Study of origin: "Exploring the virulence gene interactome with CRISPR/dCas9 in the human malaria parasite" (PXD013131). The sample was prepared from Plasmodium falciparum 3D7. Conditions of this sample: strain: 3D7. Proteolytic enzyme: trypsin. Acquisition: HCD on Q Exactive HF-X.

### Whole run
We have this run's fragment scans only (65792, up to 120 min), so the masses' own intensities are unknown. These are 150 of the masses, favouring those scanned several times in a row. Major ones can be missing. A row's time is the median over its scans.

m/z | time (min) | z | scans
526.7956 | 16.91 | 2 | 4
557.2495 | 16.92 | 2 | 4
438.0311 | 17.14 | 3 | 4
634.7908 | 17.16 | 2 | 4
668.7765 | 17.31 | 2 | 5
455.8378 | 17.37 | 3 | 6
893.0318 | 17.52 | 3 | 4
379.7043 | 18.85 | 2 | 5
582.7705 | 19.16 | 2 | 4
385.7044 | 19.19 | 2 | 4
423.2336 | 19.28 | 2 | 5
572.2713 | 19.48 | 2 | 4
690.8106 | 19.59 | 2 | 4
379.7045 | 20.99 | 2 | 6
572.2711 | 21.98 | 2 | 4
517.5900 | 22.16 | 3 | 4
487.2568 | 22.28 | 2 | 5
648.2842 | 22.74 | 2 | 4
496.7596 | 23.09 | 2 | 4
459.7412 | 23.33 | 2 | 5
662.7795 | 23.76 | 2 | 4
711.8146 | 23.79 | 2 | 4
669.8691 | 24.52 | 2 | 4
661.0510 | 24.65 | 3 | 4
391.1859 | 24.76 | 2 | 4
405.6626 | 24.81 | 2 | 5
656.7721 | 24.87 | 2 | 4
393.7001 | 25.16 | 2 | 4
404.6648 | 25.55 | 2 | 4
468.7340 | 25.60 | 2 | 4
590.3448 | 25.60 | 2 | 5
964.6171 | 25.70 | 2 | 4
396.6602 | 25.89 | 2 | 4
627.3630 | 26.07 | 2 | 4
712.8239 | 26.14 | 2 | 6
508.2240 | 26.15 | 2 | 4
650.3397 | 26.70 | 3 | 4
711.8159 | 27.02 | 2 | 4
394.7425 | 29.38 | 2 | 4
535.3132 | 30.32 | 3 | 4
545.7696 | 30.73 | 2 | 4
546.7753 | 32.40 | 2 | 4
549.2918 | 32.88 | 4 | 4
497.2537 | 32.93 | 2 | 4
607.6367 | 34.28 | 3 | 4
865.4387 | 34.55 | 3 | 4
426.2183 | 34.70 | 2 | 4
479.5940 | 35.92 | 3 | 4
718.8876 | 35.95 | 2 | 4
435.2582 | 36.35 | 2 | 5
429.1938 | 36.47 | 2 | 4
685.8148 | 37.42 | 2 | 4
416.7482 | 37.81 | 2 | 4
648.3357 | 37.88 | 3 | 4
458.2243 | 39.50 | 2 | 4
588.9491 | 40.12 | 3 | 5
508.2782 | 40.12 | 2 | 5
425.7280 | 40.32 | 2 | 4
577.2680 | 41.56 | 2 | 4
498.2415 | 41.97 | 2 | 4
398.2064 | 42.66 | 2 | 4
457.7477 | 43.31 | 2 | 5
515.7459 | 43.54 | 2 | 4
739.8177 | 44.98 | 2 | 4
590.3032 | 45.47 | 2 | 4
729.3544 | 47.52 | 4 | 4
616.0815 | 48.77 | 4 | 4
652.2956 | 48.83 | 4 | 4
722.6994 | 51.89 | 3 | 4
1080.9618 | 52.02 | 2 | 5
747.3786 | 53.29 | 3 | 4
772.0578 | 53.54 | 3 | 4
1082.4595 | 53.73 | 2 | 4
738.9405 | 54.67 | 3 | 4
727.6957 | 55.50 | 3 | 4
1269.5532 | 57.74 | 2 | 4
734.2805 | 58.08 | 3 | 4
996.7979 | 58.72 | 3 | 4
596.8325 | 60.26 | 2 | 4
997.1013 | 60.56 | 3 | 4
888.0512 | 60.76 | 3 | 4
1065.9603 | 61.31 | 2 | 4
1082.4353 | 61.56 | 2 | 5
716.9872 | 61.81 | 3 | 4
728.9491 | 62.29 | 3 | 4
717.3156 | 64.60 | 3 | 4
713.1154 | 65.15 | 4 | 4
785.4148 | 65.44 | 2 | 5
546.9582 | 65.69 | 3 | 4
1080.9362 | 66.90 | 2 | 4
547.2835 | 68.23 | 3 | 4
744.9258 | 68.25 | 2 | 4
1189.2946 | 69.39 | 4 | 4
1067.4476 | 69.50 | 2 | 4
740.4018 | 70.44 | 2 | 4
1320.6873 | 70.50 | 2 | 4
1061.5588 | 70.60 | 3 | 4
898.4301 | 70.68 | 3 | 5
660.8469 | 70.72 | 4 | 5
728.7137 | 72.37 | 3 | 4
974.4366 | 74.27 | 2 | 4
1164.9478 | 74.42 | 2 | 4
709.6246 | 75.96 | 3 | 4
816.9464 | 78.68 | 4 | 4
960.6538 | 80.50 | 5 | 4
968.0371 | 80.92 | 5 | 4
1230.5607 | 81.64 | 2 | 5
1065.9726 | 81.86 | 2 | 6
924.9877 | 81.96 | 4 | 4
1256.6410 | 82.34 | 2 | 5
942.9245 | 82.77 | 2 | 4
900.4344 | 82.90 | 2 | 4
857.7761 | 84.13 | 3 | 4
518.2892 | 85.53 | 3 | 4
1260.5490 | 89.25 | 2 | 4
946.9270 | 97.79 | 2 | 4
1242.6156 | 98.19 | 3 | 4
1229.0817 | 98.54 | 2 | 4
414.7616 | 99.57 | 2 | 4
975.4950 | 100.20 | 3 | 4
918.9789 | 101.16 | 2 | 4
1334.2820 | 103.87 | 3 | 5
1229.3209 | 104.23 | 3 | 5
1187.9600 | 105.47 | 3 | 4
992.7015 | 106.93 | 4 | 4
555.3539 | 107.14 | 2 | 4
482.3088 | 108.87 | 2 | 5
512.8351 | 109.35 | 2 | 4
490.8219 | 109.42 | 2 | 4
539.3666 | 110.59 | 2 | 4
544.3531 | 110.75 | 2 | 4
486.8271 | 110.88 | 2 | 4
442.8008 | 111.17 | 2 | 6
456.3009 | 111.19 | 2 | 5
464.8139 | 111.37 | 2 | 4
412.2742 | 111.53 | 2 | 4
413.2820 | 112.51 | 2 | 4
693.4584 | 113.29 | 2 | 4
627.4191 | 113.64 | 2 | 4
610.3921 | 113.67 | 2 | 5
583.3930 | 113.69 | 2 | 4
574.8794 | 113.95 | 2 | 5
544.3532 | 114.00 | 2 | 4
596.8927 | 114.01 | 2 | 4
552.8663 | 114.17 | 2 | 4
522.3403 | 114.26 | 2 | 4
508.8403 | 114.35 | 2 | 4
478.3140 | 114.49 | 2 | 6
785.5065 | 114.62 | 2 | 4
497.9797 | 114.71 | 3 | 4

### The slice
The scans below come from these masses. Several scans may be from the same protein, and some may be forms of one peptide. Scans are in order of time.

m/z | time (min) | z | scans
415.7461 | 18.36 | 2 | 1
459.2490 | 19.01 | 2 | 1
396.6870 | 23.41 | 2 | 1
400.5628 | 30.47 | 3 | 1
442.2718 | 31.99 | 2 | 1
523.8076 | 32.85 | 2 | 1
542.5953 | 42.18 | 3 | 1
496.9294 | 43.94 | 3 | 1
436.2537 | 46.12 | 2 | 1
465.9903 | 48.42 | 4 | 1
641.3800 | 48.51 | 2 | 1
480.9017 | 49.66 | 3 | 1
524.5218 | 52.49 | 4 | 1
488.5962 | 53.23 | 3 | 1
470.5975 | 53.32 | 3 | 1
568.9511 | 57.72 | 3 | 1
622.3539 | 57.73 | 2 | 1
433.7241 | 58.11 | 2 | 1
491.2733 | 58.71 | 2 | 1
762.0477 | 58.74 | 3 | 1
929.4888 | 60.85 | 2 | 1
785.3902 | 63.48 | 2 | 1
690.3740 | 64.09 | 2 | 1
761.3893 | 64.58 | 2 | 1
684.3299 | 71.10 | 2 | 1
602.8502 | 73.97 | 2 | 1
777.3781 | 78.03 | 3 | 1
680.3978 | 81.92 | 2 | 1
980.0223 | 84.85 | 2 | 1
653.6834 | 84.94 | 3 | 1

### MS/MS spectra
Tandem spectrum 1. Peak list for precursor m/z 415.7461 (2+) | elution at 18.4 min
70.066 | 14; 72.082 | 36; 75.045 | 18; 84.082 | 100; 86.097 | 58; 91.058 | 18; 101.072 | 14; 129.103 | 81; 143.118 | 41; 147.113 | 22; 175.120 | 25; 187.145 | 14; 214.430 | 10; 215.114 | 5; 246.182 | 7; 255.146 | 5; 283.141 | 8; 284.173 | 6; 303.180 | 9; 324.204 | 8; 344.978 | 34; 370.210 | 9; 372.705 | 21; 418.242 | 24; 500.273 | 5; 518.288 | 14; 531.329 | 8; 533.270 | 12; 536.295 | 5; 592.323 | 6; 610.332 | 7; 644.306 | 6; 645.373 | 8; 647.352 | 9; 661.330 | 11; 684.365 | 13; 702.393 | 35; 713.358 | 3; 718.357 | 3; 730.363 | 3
ID: KGNISVGR - 99%
Source protein: Eukaryotic translation initiation factor 3 subunit F, putative (PF3D7_0918300, Q8I2X0)
Assigned peaks: 72.082 (V immonium), 84.082 (K-NH3 immonium), 86.097 (L/I immonium), 175.120 (y1), 215.114 (y2-NH3), 283.141 (b3-NH3), 418.242 (y4), 531.329 (y5), 645.373 (y6), 702.393 (y7)

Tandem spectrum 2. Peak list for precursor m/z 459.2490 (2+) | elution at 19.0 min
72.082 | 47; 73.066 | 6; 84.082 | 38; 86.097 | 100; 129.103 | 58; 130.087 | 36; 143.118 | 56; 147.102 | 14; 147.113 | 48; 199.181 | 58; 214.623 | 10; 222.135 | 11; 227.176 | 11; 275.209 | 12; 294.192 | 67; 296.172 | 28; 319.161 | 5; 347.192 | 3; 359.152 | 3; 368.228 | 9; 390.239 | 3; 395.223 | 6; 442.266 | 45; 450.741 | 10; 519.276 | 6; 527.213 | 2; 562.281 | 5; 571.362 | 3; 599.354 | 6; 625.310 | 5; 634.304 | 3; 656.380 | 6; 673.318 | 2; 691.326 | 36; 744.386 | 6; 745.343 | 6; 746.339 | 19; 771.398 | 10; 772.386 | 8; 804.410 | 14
ID: ILGDEDKK - 99%
Source protein: DNA/RNA-binding protein ALBA1 (ALBA1, Q8IAX8)
Assigned peaks: 84.082 (K-NH3 immonium), 86.097 (L/I immonium), 129.103 (y1-H2O), 130.087 (y1-NH3), 147.113 (y1), 199.181 (a2), 227.176 (b2), 275.209 (y2), 390.239 (y3), 450.741 (prec-NH3^2+), 519.276 (y4), 634.304 (y5), 673.318 (y6-H2O), 691.326 (y6), 804.410 (y7)

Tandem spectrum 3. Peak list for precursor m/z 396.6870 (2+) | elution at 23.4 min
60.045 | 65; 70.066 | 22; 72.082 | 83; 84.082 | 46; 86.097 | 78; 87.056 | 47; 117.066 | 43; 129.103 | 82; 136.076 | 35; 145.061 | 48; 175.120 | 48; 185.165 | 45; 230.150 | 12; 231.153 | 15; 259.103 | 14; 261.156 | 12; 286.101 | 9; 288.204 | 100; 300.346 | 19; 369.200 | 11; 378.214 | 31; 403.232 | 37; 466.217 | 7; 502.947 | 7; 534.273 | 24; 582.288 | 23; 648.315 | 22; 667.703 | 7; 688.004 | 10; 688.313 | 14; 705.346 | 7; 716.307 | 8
ID: SGNMDLR - 99%
Source protein: Myosin-A (MyoA, Q8IDR3)
Assigned peaks: 60.045 (a1), 86.097 (L/I immonium), 87.056 (N immonium), 117.066 (a2), 145.061 (b2), 175.120 (y1), 259.103 (b3), 288.204 (y2), 403.232 (y3), 534.273 (y4), 648.315 (y5), 688.313 (y6-NH3)

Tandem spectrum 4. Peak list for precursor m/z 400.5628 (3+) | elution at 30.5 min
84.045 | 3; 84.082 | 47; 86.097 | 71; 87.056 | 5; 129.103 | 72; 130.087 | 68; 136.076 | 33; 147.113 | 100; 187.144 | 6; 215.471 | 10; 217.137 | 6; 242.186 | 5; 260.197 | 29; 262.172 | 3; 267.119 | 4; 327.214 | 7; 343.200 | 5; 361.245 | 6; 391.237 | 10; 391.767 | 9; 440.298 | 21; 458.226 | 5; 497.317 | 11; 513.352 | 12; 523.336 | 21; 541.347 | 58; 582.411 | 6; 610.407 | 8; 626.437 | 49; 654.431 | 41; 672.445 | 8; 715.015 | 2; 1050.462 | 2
ID: unidentified

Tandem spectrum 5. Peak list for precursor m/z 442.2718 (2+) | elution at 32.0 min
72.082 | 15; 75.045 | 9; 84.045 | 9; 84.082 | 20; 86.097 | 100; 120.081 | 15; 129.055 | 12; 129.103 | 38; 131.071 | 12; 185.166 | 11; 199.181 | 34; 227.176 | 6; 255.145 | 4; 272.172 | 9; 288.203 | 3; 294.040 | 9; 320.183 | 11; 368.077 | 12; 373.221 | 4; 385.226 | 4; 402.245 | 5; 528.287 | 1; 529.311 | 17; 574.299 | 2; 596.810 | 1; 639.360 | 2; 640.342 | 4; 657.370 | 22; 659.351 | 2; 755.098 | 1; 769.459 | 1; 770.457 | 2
ID: LIQGVTPR - 99%
Source protein: DNA replication licensing factor MCM3 (PF3D7_0527000, Q8I3J5)
Assigned peaks: 72.082 (V immonium), 84.045 (Q-NH3 immonium), 86.097 (L/I immonium), 199.181 (a2), 227.176 (b2), 255.145 (y2-NH3), 272.172 (y2), 320.183 (y6-H2O^2+), 373.221 (y3), 529.311 (y5), 639.360 (y6-H2O), 640.342 (y6-NH3), 657.370 (y6), 770.457 (y7)

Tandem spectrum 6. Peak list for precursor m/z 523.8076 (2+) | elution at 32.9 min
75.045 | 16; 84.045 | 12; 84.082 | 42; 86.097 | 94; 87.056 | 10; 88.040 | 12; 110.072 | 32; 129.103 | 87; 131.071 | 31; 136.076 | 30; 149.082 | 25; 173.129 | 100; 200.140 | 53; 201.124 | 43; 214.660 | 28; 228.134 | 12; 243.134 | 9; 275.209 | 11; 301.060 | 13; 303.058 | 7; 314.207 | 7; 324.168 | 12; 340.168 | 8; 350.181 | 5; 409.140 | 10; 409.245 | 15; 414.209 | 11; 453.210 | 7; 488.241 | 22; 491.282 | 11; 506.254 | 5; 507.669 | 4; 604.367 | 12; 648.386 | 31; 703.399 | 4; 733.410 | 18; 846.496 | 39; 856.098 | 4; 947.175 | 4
ID: SILELSEKK - 99%
Source protein: GYF domain-containing protein (PF3D7_0604500, C6KSP3)
Assigned peaks: 84.045 (E-H2O immonium), 84.082 (K-NH3 immonium), 86.097 (L/I immonium), 129.103 (y1-H2O), 173.129 (a2), 201.124 (b2), 275.209 (y2), 314.207 (b3), 491.282 (y4), 604.367 (y5), 733.410 (y6), 846.496 (y7)

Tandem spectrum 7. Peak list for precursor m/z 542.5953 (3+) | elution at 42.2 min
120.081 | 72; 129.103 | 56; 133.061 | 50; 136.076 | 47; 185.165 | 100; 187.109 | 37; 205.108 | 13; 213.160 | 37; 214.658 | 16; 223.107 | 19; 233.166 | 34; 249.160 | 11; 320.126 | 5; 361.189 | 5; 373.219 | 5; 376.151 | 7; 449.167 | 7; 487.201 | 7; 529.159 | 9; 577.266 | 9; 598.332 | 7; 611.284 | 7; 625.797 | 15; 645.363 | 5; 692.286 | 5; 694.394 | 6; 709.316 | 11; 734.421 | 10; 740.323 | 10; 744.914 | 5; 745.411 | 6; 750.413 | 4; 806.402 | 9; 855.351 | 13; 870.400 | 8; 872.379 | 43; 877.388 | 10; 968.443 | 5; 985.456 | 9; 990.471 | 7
ID: FIDPYINKEDDEK - 90%
Source protein: Uncharacterized protein (PF3D7_1149400, Q8IHM9)
Assigned peaks: 120.081 (F immonium), 129.103 (y1-H2O), 136.076 (Y immonium), 233.166 (a2), 376.151 (internal DPY), 577.266 (y9^2+), 625.797 (y10^2+), 877.388 (y7), 990.471 (y8)

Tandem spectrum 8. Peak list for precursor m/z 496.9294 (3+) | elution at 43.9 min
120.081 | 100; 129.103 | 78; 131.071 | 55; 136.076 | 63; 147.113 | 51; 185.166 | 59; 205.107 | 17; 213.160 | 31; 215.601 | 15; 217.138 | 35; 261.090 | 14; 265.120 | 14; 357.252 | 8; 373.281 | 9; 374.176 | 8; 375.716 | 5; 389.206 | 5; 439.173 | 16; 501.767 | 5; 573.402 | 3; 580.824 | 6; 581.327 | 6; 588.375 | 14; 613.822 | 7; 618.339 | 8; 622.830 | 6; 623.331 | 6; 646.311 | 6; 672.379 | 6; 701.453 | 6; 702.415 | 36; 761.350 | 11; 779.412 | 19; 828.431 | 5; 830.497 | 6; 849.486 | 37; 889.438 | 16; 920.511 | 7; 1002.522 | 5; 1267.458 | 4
ID: IMELLKDNDGNVK - 99%
Source protein: Leucine-rich repeat protein (PF3D7_0612200, C6KSW6)
Assigned peaks: 129.103 (y1-H2O), 147.113 (y1), 217.138 (a2), 374.176 (b3), 501.767 (y9^2+), 613.822 (y11-H2O^2+), 622.830 (y11^2+), 623.331 (y11^2+ M+1), 646.311 (y6), 761.350 (y7), 889.438 (y8), 1002.522 (y9)

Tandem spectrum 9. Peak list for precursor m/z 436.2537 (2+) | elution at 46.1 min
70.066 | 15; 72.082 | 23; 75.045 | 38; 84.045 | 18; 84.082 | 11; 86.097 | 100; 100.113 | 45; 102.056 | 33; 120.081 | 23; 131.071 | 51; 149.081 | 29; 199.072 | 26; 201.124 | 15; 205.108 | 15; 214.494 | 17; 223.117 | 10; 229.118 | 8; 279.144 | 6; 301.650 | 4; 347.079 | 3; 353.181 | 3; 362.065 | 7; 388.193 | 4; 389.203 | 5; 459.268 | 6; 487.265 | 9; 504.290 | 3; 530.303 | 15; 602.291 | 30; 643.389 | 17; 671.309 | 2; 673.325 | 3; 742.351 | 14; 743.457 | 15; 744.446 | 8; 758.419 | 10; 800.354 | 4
ID: LDINQLR - 90%
Source protein: DNA replication licensing factor MCM3 (PF3D7_0527000, Q8I3J5)
Assigned peaks: 84.045 (Q-NH3 immonium), 86.097 (L/I immonium), 201.124 (a2), 229.118 (b2), 530.303 (y4), 643.389 (y5), 758.419 (y6)

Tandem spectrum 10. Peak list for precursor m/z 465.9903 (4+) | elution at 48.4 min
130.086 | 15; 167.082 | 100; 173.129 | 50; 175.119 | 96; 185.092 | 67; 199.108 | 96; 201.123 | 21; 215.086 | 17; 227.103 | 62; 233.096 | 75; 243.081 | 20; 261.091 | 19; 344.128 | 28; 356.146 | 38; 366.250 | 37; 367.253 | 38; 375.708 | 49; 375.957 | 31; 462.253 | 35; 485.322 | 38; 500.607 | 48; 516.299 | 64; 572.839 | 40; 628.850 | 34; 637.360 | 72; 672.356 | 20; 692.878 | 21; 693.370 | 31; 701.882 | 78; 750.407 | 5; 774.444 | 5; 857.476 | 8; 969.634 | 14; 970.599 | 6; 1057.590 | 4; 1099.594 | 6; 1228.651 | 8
ID: EMTPEEIVNSRPFRR - 99%
Source protein: DNA/RNA-binding protein ALBA1 (ALBA1, Q8IAX8)
Assigned peaks: 175.119 (y1), 199.108 (internal TP), 227.103 (internal PE), 233.096 (a2), 243.081 (b2-H2O), 261.091 (b2), 344.128 (b3-H2O), 356.146 (internal PEE), 375.708 (y12^4+), 375.957 (y12^4+ M+1), 500.607 (y12^3+), 516.299 (y8^2+), 572.839 (y9^2+), 628.850 (y10-NH3^2+), 637.360 (y10^2+), 692.878 (y11-H2O^2+), 693.370 (y11-NH3^2+), 701.882 (y11^2+), 750.407 (y12^2+)

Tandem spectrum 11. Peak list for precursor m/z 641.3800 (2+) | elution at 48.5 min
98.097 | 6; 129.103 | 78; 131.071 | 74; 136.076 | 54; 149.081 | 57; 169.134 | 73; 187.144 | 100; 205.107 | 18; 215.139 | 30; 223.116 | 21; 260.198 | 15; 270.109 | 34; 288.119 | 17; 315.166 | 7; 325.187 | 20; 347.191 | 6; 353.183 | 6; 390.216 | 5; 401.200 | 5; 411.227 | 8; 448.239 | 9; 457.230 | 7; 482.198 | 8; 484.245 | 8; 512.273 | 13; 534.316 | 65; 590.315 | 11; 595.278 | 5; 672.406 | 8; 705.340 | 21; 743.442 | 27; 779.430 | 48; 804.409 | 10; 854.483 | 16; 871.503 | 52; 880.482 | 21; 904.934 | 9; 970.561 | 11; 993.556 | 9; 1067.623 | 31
ID: TIPVQANNAILK - 99%
Source protein: NADH:ubiquinone reductase (non-electrogenic) (PF3D7_0915000, Q8I302)
Assigned peaks: 129.103 (y1-H2O), 187.144 (a2), 215.139 (b2), 260.198 (y2), 325.187 (internal PVQ), 534.316 (y10^2+), 672.406 (y6), 743.442 (y7), 854.483 (y8-NH3), 871.503 (y8), 970.561 (y9), 1067.623 (y10)

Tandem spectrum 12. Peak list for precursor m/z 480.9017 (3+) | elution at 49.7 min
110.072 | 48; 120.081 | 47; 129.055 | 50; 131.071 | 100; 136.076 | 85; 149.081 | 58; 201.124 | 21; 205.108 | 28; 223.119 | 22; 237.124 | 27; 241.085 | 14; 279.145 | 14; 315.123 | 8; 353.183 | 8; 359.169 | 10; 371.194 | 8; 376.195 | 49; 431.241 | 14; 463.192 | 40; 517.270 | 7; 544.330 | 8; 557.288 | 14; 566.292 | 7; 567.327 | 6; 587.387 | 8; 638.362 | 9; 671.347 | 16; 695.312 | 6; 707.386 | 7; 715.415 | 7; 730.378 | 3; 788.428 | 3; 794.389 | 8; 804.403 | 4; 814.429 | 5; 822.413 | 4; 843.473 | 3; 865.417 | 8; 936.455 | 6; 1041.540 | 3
ID: NNIYNDYIFHK - 98%
Source protein: Nucleoporin NUP313, putative (PF3D7_1446500, Q8IL08)
Assigned peaks: 110.072 (H immonium), 120.081 (F immonium), 136.076 (Y immonium), 431.241 (y3), 707.386 (y5), 804.403 (y6-H2O), 822.413 (y6), 936.455 (y7)

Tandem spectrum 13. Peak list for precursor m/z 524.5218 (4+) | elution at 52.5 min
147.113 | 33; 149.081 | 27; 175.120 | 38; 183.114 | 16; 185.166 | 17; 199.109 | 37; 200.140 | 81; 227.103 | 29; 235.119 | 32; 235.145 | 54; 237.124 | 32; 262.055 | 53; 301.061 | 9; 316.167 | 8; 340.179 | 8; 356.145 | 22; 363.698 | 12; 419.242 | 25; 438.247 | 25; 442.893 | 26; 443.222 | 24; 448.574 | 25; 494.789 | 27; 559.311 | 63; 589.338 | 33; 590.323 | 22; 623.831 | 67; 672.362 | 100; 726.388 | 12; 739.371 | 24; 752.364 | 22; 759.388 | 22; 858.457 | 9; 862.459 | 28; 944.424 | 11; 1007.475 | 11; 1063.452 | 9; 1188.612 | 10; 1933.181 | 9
ID: YVKEMTPEEIVNSRPFR - 90%
Source protein: DNA/RNA-binding protein ALBA1 (ALBA1, Q8IAX8)
Assigned peaks: 175.120 (y1), 199.109 (internal TP), 227.103 (internal PE), 235.145 (a2), 356.145 (internal PEE), 419.242 (y3), 438.247 (y7^2+), 448.574 (y11^3+), 494.789 (y8^2+), 559.311 (y9^2+), 623.831 (y10^2+), 672.362 (y11^2+), 752.364 (b6), 759.388 (y6-NH3), 858.457 (y7-NH3)

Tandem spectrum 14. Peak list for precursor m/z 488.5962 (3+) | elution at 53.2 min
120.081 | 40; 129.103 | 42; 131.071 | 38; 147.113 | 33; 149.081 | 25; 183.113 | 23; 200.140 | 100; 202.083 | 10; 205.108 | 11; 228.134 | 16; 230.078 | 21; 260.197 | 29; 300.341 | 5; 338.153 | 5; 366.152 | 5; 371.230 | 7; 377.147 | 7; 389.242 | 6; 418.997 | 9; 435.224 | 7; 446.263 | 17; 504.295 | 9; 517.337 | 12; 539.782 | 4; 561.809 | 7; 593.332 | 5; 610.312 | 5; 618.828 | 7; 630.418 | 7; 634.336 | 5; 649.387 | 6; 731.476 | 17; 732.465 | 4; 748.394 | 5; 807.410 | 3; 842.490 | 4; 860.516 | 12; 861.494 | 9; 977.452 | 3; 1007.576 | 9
ID: NINDFETLKELK - 99%
Source protein: Acidic leucine-rich nuclear phosphoprotein 32-related protein (PF14_0257, Q8ILI6)
Assigned peaks: 120.081 (F immonium), 129.103 (y1-H2O), 147.113 (y1), 200.140 (a2), 202.083 (internal ND-CO), 228.134 (b2), 230.078 (internal ND), 260.197 (y2), 371.230 (y3-H2O), 377.147 (internal NDF), 389.242 (y3), 504.295 (y8^2+), 517.337 (y4), 561.809 (y9^2+), 610.312 (y10-NH3^2+), 618.828 (y10^2+), 630.418 (y5), 731.476 (y6), 842.490 (y7-H2O), 860.516 (y7), 1007.576 (y8)

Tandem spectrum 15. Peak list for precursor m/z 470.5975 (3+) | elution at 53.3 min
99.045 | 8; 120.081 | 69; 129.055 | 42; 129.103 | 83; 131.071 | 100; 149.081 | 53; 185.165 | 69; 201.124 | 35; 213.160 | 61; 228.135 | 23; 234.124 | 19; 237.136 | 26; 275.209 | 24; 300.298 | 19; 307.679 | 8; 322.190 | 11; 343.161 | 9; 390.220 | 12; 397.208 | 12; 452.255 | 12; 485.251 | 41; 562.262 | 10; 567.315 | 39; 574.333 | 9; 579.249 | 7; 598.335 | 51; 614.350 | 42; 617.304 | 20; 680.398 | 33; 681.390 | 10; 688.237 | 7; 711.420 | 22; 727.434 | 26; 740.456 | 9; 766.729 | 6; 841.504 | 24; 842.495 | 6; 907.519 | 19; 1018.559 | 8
ID: INFQNILYEKK - 99%
Source protein: Uncharacterized protein (PF3D7_1149400, Q8IHM9)
Assigned peaks: 120.081 (F immonium), 129.103 (y1-H2O), 228.135 (b2), 275.209 (y2), 485.251 (b4-H2O), 567.315 (y4), 617.304 (b5), 680.398 (y5), 907.519 (y7), 1018.559 (y8-NH3)

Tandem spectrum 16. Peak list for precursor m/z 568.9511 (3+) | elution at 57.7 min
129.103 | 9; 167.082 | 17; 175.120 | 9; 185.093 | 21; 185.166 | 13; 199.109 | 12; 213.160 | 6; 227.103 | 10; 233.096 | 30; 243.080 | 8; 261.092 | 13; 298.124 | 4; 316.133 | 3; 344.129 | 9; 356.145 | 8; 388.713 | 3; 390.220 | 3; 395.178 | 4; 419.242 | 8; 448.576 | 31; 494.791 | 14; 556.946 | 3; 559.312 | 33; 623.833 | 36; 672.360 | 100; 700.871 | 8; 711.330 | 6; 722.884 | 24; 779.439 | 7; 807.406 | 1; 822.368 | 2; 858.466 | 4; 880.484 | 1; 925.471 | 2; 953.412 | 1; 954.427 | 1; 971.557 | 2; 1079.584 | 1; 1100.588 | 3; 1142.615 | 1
Against scan 10, this peptide measures about 156.10 Da lighter. Shared peaks include scan 10's b2 and y1. Moved by the same mass, divided by the ion's charge: that scan's y9^2+ to 494.791 (y8^2+ here), y10^2+ to 559.312 (y9^2+ here), y11^2+ to 623.833 (y10^2+ here), y12^2+ to 672.360 (y11^2+ here), y12^3+ to 448.576 (y11^3+ here).
ID: EMTPEEIVNSRPFR - 99%
Source protein: DNA/RNA-binding protein ALBA1 (ALBA1, Q8IAX8)
Assigned peaks: 175.120 (y1), 185.166 (internal IV-CO), 199.109 (internal TP), 213.160 (internal IV), 227.103 (internal PE), 233.096 (a2), 243.080 (b2-H2O), 261.092 (b2), 344.129 (b3-H2O), 356.145 (internal PEE), 388.713 (y6^2+), 419.242 (y3), 448.576 (y11^3+), 494.791 (y8^2+), 559.312 (y9^2+), 623.833 (y10^2+), 672.360 (y11^2+), 722.884 (y12^2+), 858.466 (y7-NH3), 1100.588 (y9-NH3)

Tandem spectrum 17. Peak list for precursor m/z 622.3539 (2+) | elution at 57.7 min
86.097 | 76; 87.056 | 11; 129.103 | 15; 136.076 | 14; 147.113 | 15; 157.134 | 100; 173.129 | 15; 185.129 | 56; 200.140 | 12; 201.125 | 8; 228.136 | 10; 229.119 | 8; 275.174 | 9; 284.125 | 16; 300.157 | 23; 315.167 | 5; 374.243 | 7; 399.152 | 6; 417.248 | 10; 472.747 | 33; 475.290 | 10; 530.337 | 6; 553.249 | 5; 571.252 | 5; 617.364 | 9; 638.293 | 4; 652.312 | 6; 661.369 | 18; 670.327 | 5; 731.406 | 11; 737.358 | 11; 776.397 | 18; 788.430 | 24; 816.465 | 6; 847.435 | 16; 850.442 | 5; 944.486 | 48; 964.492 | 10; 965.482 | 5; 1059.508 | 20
ID: SLNINLNNITK - 99%
Source protein: Leucine-rich repeat protein (PF3D7_0612200, C6KSW6)
Assigned peaks: 86.097 (L/I immonium), 87.056 (N immonium), 129.103 (y1-H2O), 147.113 (y1), 173.129 (a2), 201.125 (b2), 315.167 (b3), 475.290 (y4), 816.465 (y7)

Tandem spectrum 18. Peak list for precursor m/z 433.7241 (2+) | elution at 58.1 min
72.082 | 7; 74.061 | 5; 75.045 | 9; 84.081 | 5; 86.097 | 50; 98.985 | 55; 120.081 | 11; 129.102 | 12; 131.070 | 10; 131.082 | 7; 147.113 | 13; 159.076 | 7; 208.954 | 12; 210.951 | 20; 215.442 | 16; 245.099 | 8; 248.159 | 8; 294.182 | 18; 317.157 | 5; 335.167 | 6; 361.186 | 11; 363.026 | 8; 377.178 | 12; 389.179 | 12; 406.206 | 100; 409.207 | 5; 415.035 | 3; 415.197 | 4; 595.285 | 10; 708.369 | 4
ID: GTIWDFK - 99%
Source protein: Syntaxin-binding protein, putative (PF3D7_0613700, C6KSX9)
Assigned peaks: 74.061 (T immonium), 84.081 (K-NH3 immonium), 86.097 (L/I immonium), 120.081 (F immonium), 129.102 (y1-H2O), 131.082 (a2), 147.113 (y1), 159.076 (b2), 294.182 (y2), 409.207 (y3), 415.197 (internal IWD), 595.285 (y4), 708.369 (y5)

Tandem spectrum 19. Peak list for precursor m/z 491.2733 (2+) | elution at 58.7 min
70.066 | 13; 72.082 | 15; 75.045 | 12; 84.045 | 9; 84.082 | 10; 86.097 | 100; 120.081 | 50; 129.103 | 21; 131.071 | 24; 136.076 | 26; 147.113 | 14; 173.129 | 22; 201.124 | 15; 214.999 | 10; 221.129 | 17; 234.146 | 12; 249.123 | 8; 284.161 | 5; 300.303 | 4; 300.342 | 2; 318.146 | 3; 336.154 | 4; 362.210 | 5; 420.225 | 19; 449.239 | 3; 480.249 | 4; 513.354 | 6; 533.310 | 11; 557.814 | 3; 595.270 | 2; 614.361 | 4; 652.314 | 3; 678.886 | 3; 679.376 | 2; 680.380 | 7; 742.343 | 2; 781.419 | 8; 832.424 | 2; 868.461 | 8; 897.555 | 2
ID: LSTFIWSK - 99%
Source protein: Mitochondrial chaperone BCS1, putative (PF3D7_0603200, C6KSN2)
Assigned peaks: 84.082 (K-NH3 immonium), 86.097 (L/I immonium), 120.081 (F immonium), 129.103 (y1-H2O), 147.113 (y1), 173.129 (a2), 201.124 (b2), 221.129 (internal TF-CO), 234.146 (y2), 249.123 (internal TF), 284.161 (b3-H2O), 318.146 (internal STF-H2O), 336.154 (internal STF), 362.210 (internal TFI), 420.225 (y3), 449.239 (b4), 533.310 (y4), 680.380 (y5), 781.419 (y6), 868.461 (y7)

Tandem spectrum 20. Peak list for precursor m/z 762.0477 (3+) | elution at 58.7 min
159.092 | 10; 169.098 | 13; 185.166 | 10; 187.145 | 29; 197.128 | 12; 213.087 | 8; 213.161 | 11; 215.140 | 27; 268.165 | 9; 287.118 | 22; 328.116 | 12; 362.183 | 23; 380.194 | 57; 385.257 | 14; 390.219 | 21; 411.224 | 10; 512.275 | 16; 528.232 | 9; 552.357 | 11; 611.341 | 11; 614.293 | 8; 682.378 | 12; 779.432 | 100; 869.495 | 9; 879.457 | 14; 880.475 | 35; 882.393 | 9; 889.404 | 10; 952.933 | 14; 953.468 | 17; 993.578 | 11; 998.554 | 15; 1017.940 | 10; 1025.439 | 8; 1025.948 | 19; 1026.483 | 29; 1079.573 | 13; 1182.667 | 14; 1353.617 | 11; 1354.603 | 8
ID: not identified

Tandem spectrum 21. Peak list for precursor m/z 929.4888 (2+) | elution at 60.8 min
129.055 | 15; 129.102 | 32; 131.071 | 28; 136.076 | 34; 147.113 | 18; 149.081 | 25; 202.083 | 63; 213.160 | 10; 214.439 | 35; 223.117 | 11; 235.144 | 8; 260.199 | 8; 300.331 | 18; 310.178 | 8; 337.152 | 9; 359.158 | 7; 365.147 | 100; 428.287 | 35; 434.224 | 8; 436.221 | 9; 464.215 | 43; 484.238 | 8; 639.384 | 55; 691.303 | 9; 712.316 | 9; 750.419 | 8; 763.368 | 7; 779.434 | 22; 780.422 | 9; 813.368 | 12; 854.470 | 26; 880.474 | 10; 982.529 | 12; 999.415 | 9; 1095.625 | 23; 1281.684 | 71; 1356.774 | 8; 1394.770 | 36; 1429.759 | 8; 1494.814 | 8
ID: SNYVIGELQSQPNPALK - 99%
Source protein: Trailer hitch homolog, putative (PF3D7_1474900, Q8IK89)
Assigned peaks: 129.102 (y1-H2O), 136.076 (Y immonium), 147.113 (y1), 202.083 (b2), 213.160 (internal VI), 260.199 (y2), 337.152 (a3), 365.147 (b3), 428.287 (y4), 436.221 (a4), 464.215 (b4), 639.384 (y6), 750.419 (y7-NH3), 763.368 (b7), 854.470 (y8), 982.529 (y9), 1095.625 (y10), 1281.684 (y12), 1394.770 (y13)

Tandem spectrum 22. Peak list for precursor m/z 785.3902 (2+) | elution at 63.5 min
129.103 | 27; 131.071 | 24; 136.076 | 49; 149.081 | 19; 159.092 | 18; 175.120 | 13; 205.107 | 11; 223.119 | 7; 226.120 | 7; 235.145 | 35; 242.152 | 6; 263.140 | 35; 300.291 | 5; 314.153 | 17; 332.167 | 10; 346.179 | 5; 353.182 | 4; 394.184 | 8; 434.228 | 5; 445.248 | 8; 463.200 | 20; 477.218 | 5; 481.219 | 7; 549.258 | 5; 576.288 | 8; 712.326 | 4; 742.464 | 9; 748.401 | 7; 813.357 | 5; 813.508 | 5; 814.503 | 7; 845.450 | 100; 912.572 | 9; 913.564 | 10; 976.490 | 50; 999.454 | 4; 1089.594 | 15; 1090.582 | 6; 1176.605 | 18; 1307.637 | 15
ID: YVMSIMPGTVSATGR - 99%
Source protein: DNA replication licensing factor MCM3 (PF3D7_0527000, Q8I3J5)
Assigned peaks: 136.076 (Y immonium), 175.120 (y1), 235.145 (a2), 263.140 (b2), 314.153 (internal MSI-H2O), 332.167 (internal MSI), 394.184 (b3), 463.200 (b4-H2O), 481.219 (b4), 576.288 (b5-H2O), 748.401 (y8), 845.450 (y9), 976.490 (y10), 1089.594 (y11), 1176.605 (y12), 1307.637 (y13)

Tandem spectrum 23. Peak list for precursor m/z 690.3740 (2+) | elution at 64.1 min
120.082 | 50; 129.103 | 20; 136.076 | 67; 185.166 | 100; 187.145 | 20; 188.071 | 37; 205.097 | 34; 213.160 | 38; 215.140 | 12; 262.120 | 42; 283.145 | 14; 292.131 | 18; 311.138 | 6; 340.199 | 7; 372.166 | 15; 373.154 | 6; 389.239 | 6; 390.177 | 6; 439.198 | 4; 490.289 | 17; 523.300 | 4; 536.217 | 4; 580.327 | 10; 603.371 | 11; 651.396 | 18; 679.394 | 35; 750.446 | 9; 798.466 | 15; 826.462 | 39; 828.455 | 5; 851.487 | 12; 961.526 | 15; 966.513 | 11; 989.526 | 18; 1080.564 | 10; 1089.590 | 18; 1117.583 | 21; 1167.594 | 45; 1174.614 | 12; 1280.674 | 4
ID: VLSNDTFLTLEK - 99%
Source protein: Eukaryotic translation initiation factor 3 subunit F, putative (PF3D7_0918300, Q8I2X0)
Assigned peaks: 120.082 (F immonium), 129.103 (y1-H2O), 185.166 (a2), 213.160 (b2), 389.239 (y3), 490.289 (y4), 603.371 (y5), 750.446 (y6), 851.487 (y7), 966.513 (y8), 1080.564 (y9), 1167.594 (y10), 1280.674 (y11)

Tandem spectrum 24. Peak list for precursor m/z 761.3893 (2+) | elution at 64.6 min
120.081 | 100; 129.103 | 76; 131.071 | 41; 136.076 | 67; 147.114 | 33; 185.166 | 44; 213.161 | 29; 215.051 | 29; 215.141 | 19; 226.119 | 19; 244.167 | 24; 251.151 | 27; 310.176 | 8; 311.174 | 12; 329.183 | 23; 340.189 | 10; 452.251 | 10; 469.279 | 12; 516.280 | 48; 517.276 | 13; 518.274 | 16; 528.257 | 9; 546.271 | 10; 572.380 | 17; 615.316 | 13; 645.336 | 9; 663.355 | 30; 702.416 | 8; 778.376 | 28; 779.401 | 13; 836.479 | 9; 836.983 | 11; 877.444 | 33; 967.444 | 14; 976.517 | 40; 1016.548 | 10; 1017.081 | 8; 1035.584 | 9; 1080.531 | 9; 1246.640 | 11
ID: AGFGGGVVVDFPNSAK - 90%
Source protein: 18S rRNA (Guanine-N(7))-methyltransferase, putative (PF3D7_0522300, C0H4F7)
Assigned peaks: 120.081 (F immonium), 129.103 (y1-H2O), 147.114 (y1), 516.280 (y5), 518.274 (a7), 528.257 (b7-H2O), 546.271 (b7), 615.316 (y13-NH3^2+), 645.336 (b8), 663.355 (y6), 778.376 (y7), 877.444 (y8), 976.517 (y9), 1246.640 (y13)

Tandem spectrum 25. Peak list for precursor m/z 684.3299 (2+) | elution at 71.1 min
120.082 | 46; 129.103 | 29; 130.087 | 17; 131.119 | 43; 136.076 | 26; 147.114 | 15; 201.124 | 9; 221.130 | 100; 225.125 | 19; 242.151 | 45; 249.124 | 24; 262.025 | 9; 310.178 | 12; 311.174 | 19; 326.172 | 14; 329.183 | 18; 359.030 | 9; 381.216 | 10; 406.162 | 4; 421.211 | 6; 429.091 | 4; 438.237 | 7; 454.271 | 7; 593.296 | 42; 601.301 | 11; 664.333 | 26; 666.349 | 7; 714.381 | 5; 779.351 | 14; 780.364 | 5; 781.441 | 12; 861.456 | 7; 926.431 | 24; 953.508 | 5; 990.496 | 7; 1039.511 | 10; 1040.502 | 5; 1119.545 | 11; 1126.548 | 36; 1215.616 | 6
ID: TFEEFLYQYK - 99%
Source protein: Myosin-A (MyoA, Q8IDR3)
Assigned peaks: 120.082 (F immonium), 129.103 (y1-H2O), 130.087 (y1-NH3), 136.076 (Y immonium), 147.114 (y1), 221.130 (a2), 249.124 (b2), 310.178 (y2), 406.162 (internal FEE), 421.211 (y3-NH3), 438.237 (y3), 601.301 (y4), 714.381 (y5), 861.456 (y6), 990.496 (y7), 1119.545 (y8)

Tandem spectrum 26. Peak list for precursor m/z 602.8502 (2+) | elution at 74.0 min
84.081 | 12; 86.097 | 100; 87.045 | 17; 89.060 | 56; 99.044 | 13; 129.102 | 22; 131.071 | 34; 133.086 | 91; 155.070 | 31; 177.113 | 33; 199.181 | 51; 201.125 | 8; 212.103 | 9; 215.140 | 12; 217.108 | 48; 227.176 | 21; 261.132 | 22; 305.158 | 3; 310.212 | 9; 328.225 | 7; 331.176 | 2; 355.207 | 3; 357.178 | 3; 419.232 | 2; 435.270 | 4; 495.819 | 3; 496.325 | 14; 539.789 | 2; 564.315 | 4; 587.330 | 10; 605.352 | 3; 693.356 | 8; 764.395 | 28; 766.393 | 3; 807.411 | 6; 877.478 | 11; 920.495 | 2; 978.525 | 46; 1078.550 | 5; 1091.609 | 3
ID: IITIAEEFIR - 99%
Source protein: histidine--tRNA ligase (PF3D7_1445100, Q8IL22)
Assigned peaks: 86.097 (L/I immonium), 199.181 (a2), 227.176 (b2), 310.212 (b3-H2O), 328.225 (b3), 435.270 (y3), 564.315 (y4), 693.356 (y5), 764.395 (y6), 877.478 (y7), 978.525 (y8), 1091.609 (y9)

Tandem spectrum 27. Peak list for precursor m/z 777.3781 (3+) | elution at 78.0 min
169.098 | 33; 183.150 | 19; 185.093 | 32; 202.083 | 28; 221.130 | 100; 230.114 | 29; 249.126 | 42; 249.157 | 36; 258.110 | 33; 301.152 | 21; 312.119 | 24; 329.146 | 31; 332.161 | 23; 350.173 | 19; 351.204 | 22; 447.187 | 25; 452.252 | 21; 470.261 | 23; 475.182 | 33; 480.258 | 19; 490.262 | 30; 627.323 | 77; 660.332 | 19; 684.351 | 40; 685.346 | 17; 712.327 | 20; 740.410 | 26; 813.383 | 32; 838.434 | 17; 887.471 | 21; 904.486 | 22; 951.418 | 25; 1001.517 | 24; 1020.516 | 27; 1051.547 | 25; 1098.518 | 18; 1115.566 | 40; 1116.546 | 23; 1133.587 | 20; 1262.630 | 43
ID: QEAYYLSNVFNNFIHTNQK - 99%
Source protein: NADH:ubiquinone reductase (non-electrogenic) (PF3D7_0915000, Q8I302)
Assigned peaks: 202.083 (internal SN), 230.114 (a2), 258.110 (b2), 301.152 (a3), 312.119 (b3-NH3), 329.146 (b3), 475.182 (b4-NH3), 490.262 (y4), 627.323 (y5), 740.410 (y6), 838.434 (y14^2+), 887.471 (y7), 951.418 (b8-H2O), 1001.517 (y8), 1115.566 (y9), 1262.630 (y10)

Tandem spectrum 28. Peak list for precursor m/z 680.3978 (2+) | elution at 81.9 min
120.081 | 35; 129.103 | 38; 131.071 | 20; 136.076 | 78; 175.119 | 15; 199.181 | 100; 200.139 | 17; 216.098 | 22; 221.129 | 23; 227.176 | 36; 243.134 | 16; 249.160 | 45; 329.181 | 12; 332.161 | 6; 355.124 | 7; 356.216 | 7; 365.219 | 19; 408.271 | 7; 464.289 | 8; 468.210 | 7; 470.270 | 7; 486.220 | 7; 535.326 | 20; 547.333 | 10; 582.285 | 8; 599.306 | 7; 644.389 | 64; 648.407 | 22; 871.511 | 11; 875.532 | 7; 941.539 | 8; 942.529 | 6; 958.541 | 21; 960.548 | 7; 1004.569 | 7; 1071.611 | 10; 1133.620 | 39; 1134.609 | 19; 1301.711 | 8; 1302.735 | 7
ID: IIEENIIAVFAK - 99%
Source protein: Glutaredoxin-1 (PF3D7_0306300, Q9NLB2)
Assigned peaks: 120.081 (F immonium), 129.103 (y1-H2O), 199.181 (a2), 200.139 (y2-H2O), 227.176 (b2), 356.216 (b3), 365.219 (y3), 464.289 (y4), 486.220 (internal IEEN), 535.326 (y5), 582.285 (b5-NH3), 599.306 (b5), 648.407 (y6), 875.532 (y8), 1004.569 (y9), 1133.620 (y10)
Probable second peptide in the scan: IYTNIMTEISNLPPFKR/3 at m/z 679.70, with 175.119 (y1), 547.333 (y4), 644.389 (y5), 871.511 (y7), 958.541 (y8)

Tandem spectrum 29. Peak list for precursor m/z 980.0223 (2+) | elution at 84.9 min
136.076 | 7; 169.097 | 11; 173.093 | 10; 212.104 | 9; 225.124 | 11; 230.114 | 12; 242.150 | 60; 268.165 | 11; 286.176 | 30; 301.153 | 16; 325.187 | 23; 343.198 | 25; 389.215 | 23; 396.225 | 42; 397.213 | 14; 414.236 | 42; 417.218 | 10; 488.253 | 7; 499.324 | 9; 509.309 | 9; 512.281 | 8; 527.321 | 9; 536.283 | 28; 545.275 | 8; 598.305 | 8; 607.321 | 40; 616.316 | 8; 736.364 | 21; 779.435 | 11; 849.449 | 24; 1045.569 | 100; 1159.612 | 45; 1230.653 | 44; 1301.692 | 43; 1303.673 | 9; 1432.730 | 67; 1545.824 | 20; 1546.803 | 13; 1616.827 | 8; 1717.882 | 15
ID: IQTAIMAANPVLEAFGNAK - 99%
Source protein: Myosin-A (MyoA, Q8IDR3)
Assigned peaks: 173.093 (internal TA), 212.104 (internal NP), 225.124 (b2-NH3), 230.114 (internal QT), 242.150 (b2), 268.165 (internal TAI-H2O), 286.176 (internal TAI), 301.153 (internal QTA), 325.187 (b3-H2O), 343.198 (b3), 389.215 (y4), 396.225 (b4-H2O), 397.213 (b4-NH3), 414.236 (b4), 417.218 (internal TAIM), 499.324 (a5), 509.309 (b5-H2O), 527.321 (b5), 536.283 (y5), 607.321 (y6), 736.364 (y7), 849.449 (y8), 1045.569 (y10), 1159.612 (y11), 1230.653 (y12), 1301.692 (y13), 1432.730 (y14), 1545.824 (y15)

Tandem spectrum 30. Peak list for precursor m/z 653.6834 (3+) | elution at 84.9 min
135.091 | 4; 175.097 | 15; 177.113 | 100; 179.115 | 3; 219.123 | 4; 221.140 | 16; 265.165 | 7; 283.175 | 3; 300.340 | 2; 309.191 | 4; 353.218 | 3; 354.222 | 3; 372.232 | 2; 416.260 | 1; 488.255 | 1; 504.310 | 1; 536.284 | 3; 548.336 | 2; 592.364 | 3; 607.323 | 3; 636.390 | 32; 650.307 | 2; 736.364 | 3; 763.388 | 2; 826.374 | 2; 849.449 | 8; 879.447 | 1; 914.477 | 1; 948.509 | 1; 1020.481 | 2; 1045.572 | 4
The same neutral mass as scan 29, in a different charge state and at about the same time. Recurring here: that scan's y5, y6, y7, y8 and y10.
ID: IQTAIMAANPVLEAFGNAK - 90%
Source protein: Myosin-A (MyoA, Q8IDR3)
Assigned peaks: 536.284 (y5), 607.323 (y6), 736.364 (y7), 849.449 (y8), 914.477 (b9), 948.509 (y9), 1045.572 (y10)

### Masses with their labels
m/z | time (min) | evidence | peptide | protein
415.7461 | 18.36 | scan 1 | KGNISVGR | Eukaryotic translation initiation factor 3 subunit F, putative (Q8I2X0)
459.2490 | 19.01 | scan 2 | ILGDEDKK | ALBA1
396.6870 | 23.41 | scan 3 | SGNMDLR | MyoA
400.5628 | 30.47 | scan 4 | unknown | -
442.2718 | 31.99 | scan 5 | LIQGVTPR | DNA replication licensing factor MCM3 (Q8I3J5)
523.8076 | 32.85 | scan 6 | SILELSEKK | GYF domain-containing protein (C6KSP3)
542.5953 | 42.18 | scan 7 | FIDPYINKEDDEK | Uncharacterized protein (Q8IHM9)
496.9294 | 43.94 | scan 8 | IMELLKDNDGNVK | Leucine-rich repeat protein (C6KSW6)
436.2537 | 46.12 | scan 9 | LDINQLR | DNA replication licensing factor MCM3 (Q8I3J5)
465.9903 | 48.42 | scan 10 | EMTPEEIVNSRPFRR | ALBA1
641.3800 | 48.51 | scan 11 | TIPVQANNAILK | NADH:ubiquinone reductase (non-electrogenic) (Q8I302)
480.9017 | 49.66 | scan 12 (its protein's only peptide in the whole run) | NNIYNDYIFHK | Nucleoporin NUP313, putative (Q8IL08) (rests on one peptide)
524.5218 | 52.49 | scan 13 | YVKEMTPEEIVNSRPFR | ALBA1
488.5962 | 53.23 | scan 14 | NINDFETLKELK | PF14_0257
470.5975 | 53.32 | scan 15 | INFQNILYEKK | Uncharacterized protein (Q8IHM9)
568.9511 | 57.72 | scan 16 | EMTPEEIVNSRPFR | ALBA1
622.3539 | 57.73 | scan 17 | SLNINLNNITK | Leucine-rich repeat protein (C6KSW6)
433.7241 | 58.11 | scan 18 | GTIWDFK | Syntaxin-binding protein, putative (C6KSX9)
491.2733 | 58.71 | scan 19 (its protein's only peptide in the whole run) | LSTFIWSK | Mitochondrial chaperone BCS1, putative (C6KSN2) (rests on one peptide)
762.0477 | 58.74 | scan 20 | unknown | -
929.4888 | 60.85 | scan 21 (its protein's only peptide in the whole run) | SNYVIGELQSQPNPALK | Trailer hitch homolog, putative (Q8IK89) (rests on one peptide)
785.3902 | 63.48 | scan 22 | YVMSIMPGTVSATGR | DNA replication licensing factor MCM3 (Q8I3J5)
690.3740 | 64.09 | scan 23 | VLSNDTFLTLEK | Eukaryotic translation initiation factor 3 subunit F, putative (Q8I2X0)
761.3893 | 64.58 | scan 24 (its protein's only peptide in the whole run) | AGFGGGVVVDFPNSAK | 18S rRNA (Guanine-N(7))-methyltransferase, putative (C0H4F7) (rests on one peptide)
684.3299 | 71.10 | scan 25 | TFEEFLYQYK | MyoA
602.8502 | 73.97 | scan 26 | IITIAEEFIR | histidine--tRNA ligase (Q8IL22)
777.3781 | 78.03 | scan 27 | QEAYYLSNVFNNFIHTNQK | NADH:ubiquinone reductase (non-electrogenic) (Q8I302)
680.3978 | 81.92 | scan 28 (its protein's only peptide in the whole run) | IIEENIIAVFAK | Glutaredoxin-1 (Q9NLB2) (rests on one peptide)
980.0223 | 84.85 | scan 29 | IQTAIMAANPVLEAFGNAK | MyoA
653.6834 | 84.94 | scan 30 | IQTAIMAANPVLEAFGNAK | MyoA

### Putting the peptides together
- Scans 1 and 23: 2 peptides of Eukaryotic translation initiation factor 3 subunit F, putative (PF3D7_0918300, Q8I2X0). These scans cover residues 259-266 and 271-282 of its 320 residues.
- Scans 2, 10, 13 and 16: 4 peptides of DNA/RNA-binding protein ALBA1 (ALBA1, Q8IAX8). These scans cover residues 31-38 and 124-141 of its 248 residues.
- Scans 3, 25, 29 and 30: 3 peptides of Myosin-A (MyoA, Q8IDR3). These scans cover residues 213-238 and 708-717 of its 818 residues.
- Scans 5, 9 and 22: 3 peptides of DNA replication licensing factor MCM3 (PF3D7_0527000, Q8I3J5). These scans cover residues 453-467, 741-748 and 930-936 of its 962 residues.
- Scans 7 and 15: 2 peptides of Uncharacterized protein (PF3D7_1149400, Q8IHM9). These scans cover residues 163-175 and 178-188 of its 209 residues.
- Scans 8 and 17: 2 peptides of Leucine-rich repeat protein (PF3D7_0612200, C6KSW6). These scans cover residues 1656-1666 and 1720-1732 of its 1864 residues.
- Scans 11 and 27: 2 peptides of NADH:ubiquinone reductase (non-electrogenic) (PF3D7_0915000, Q8I302). These scans cover residues 323-334 and 441-459 of its 533 residues.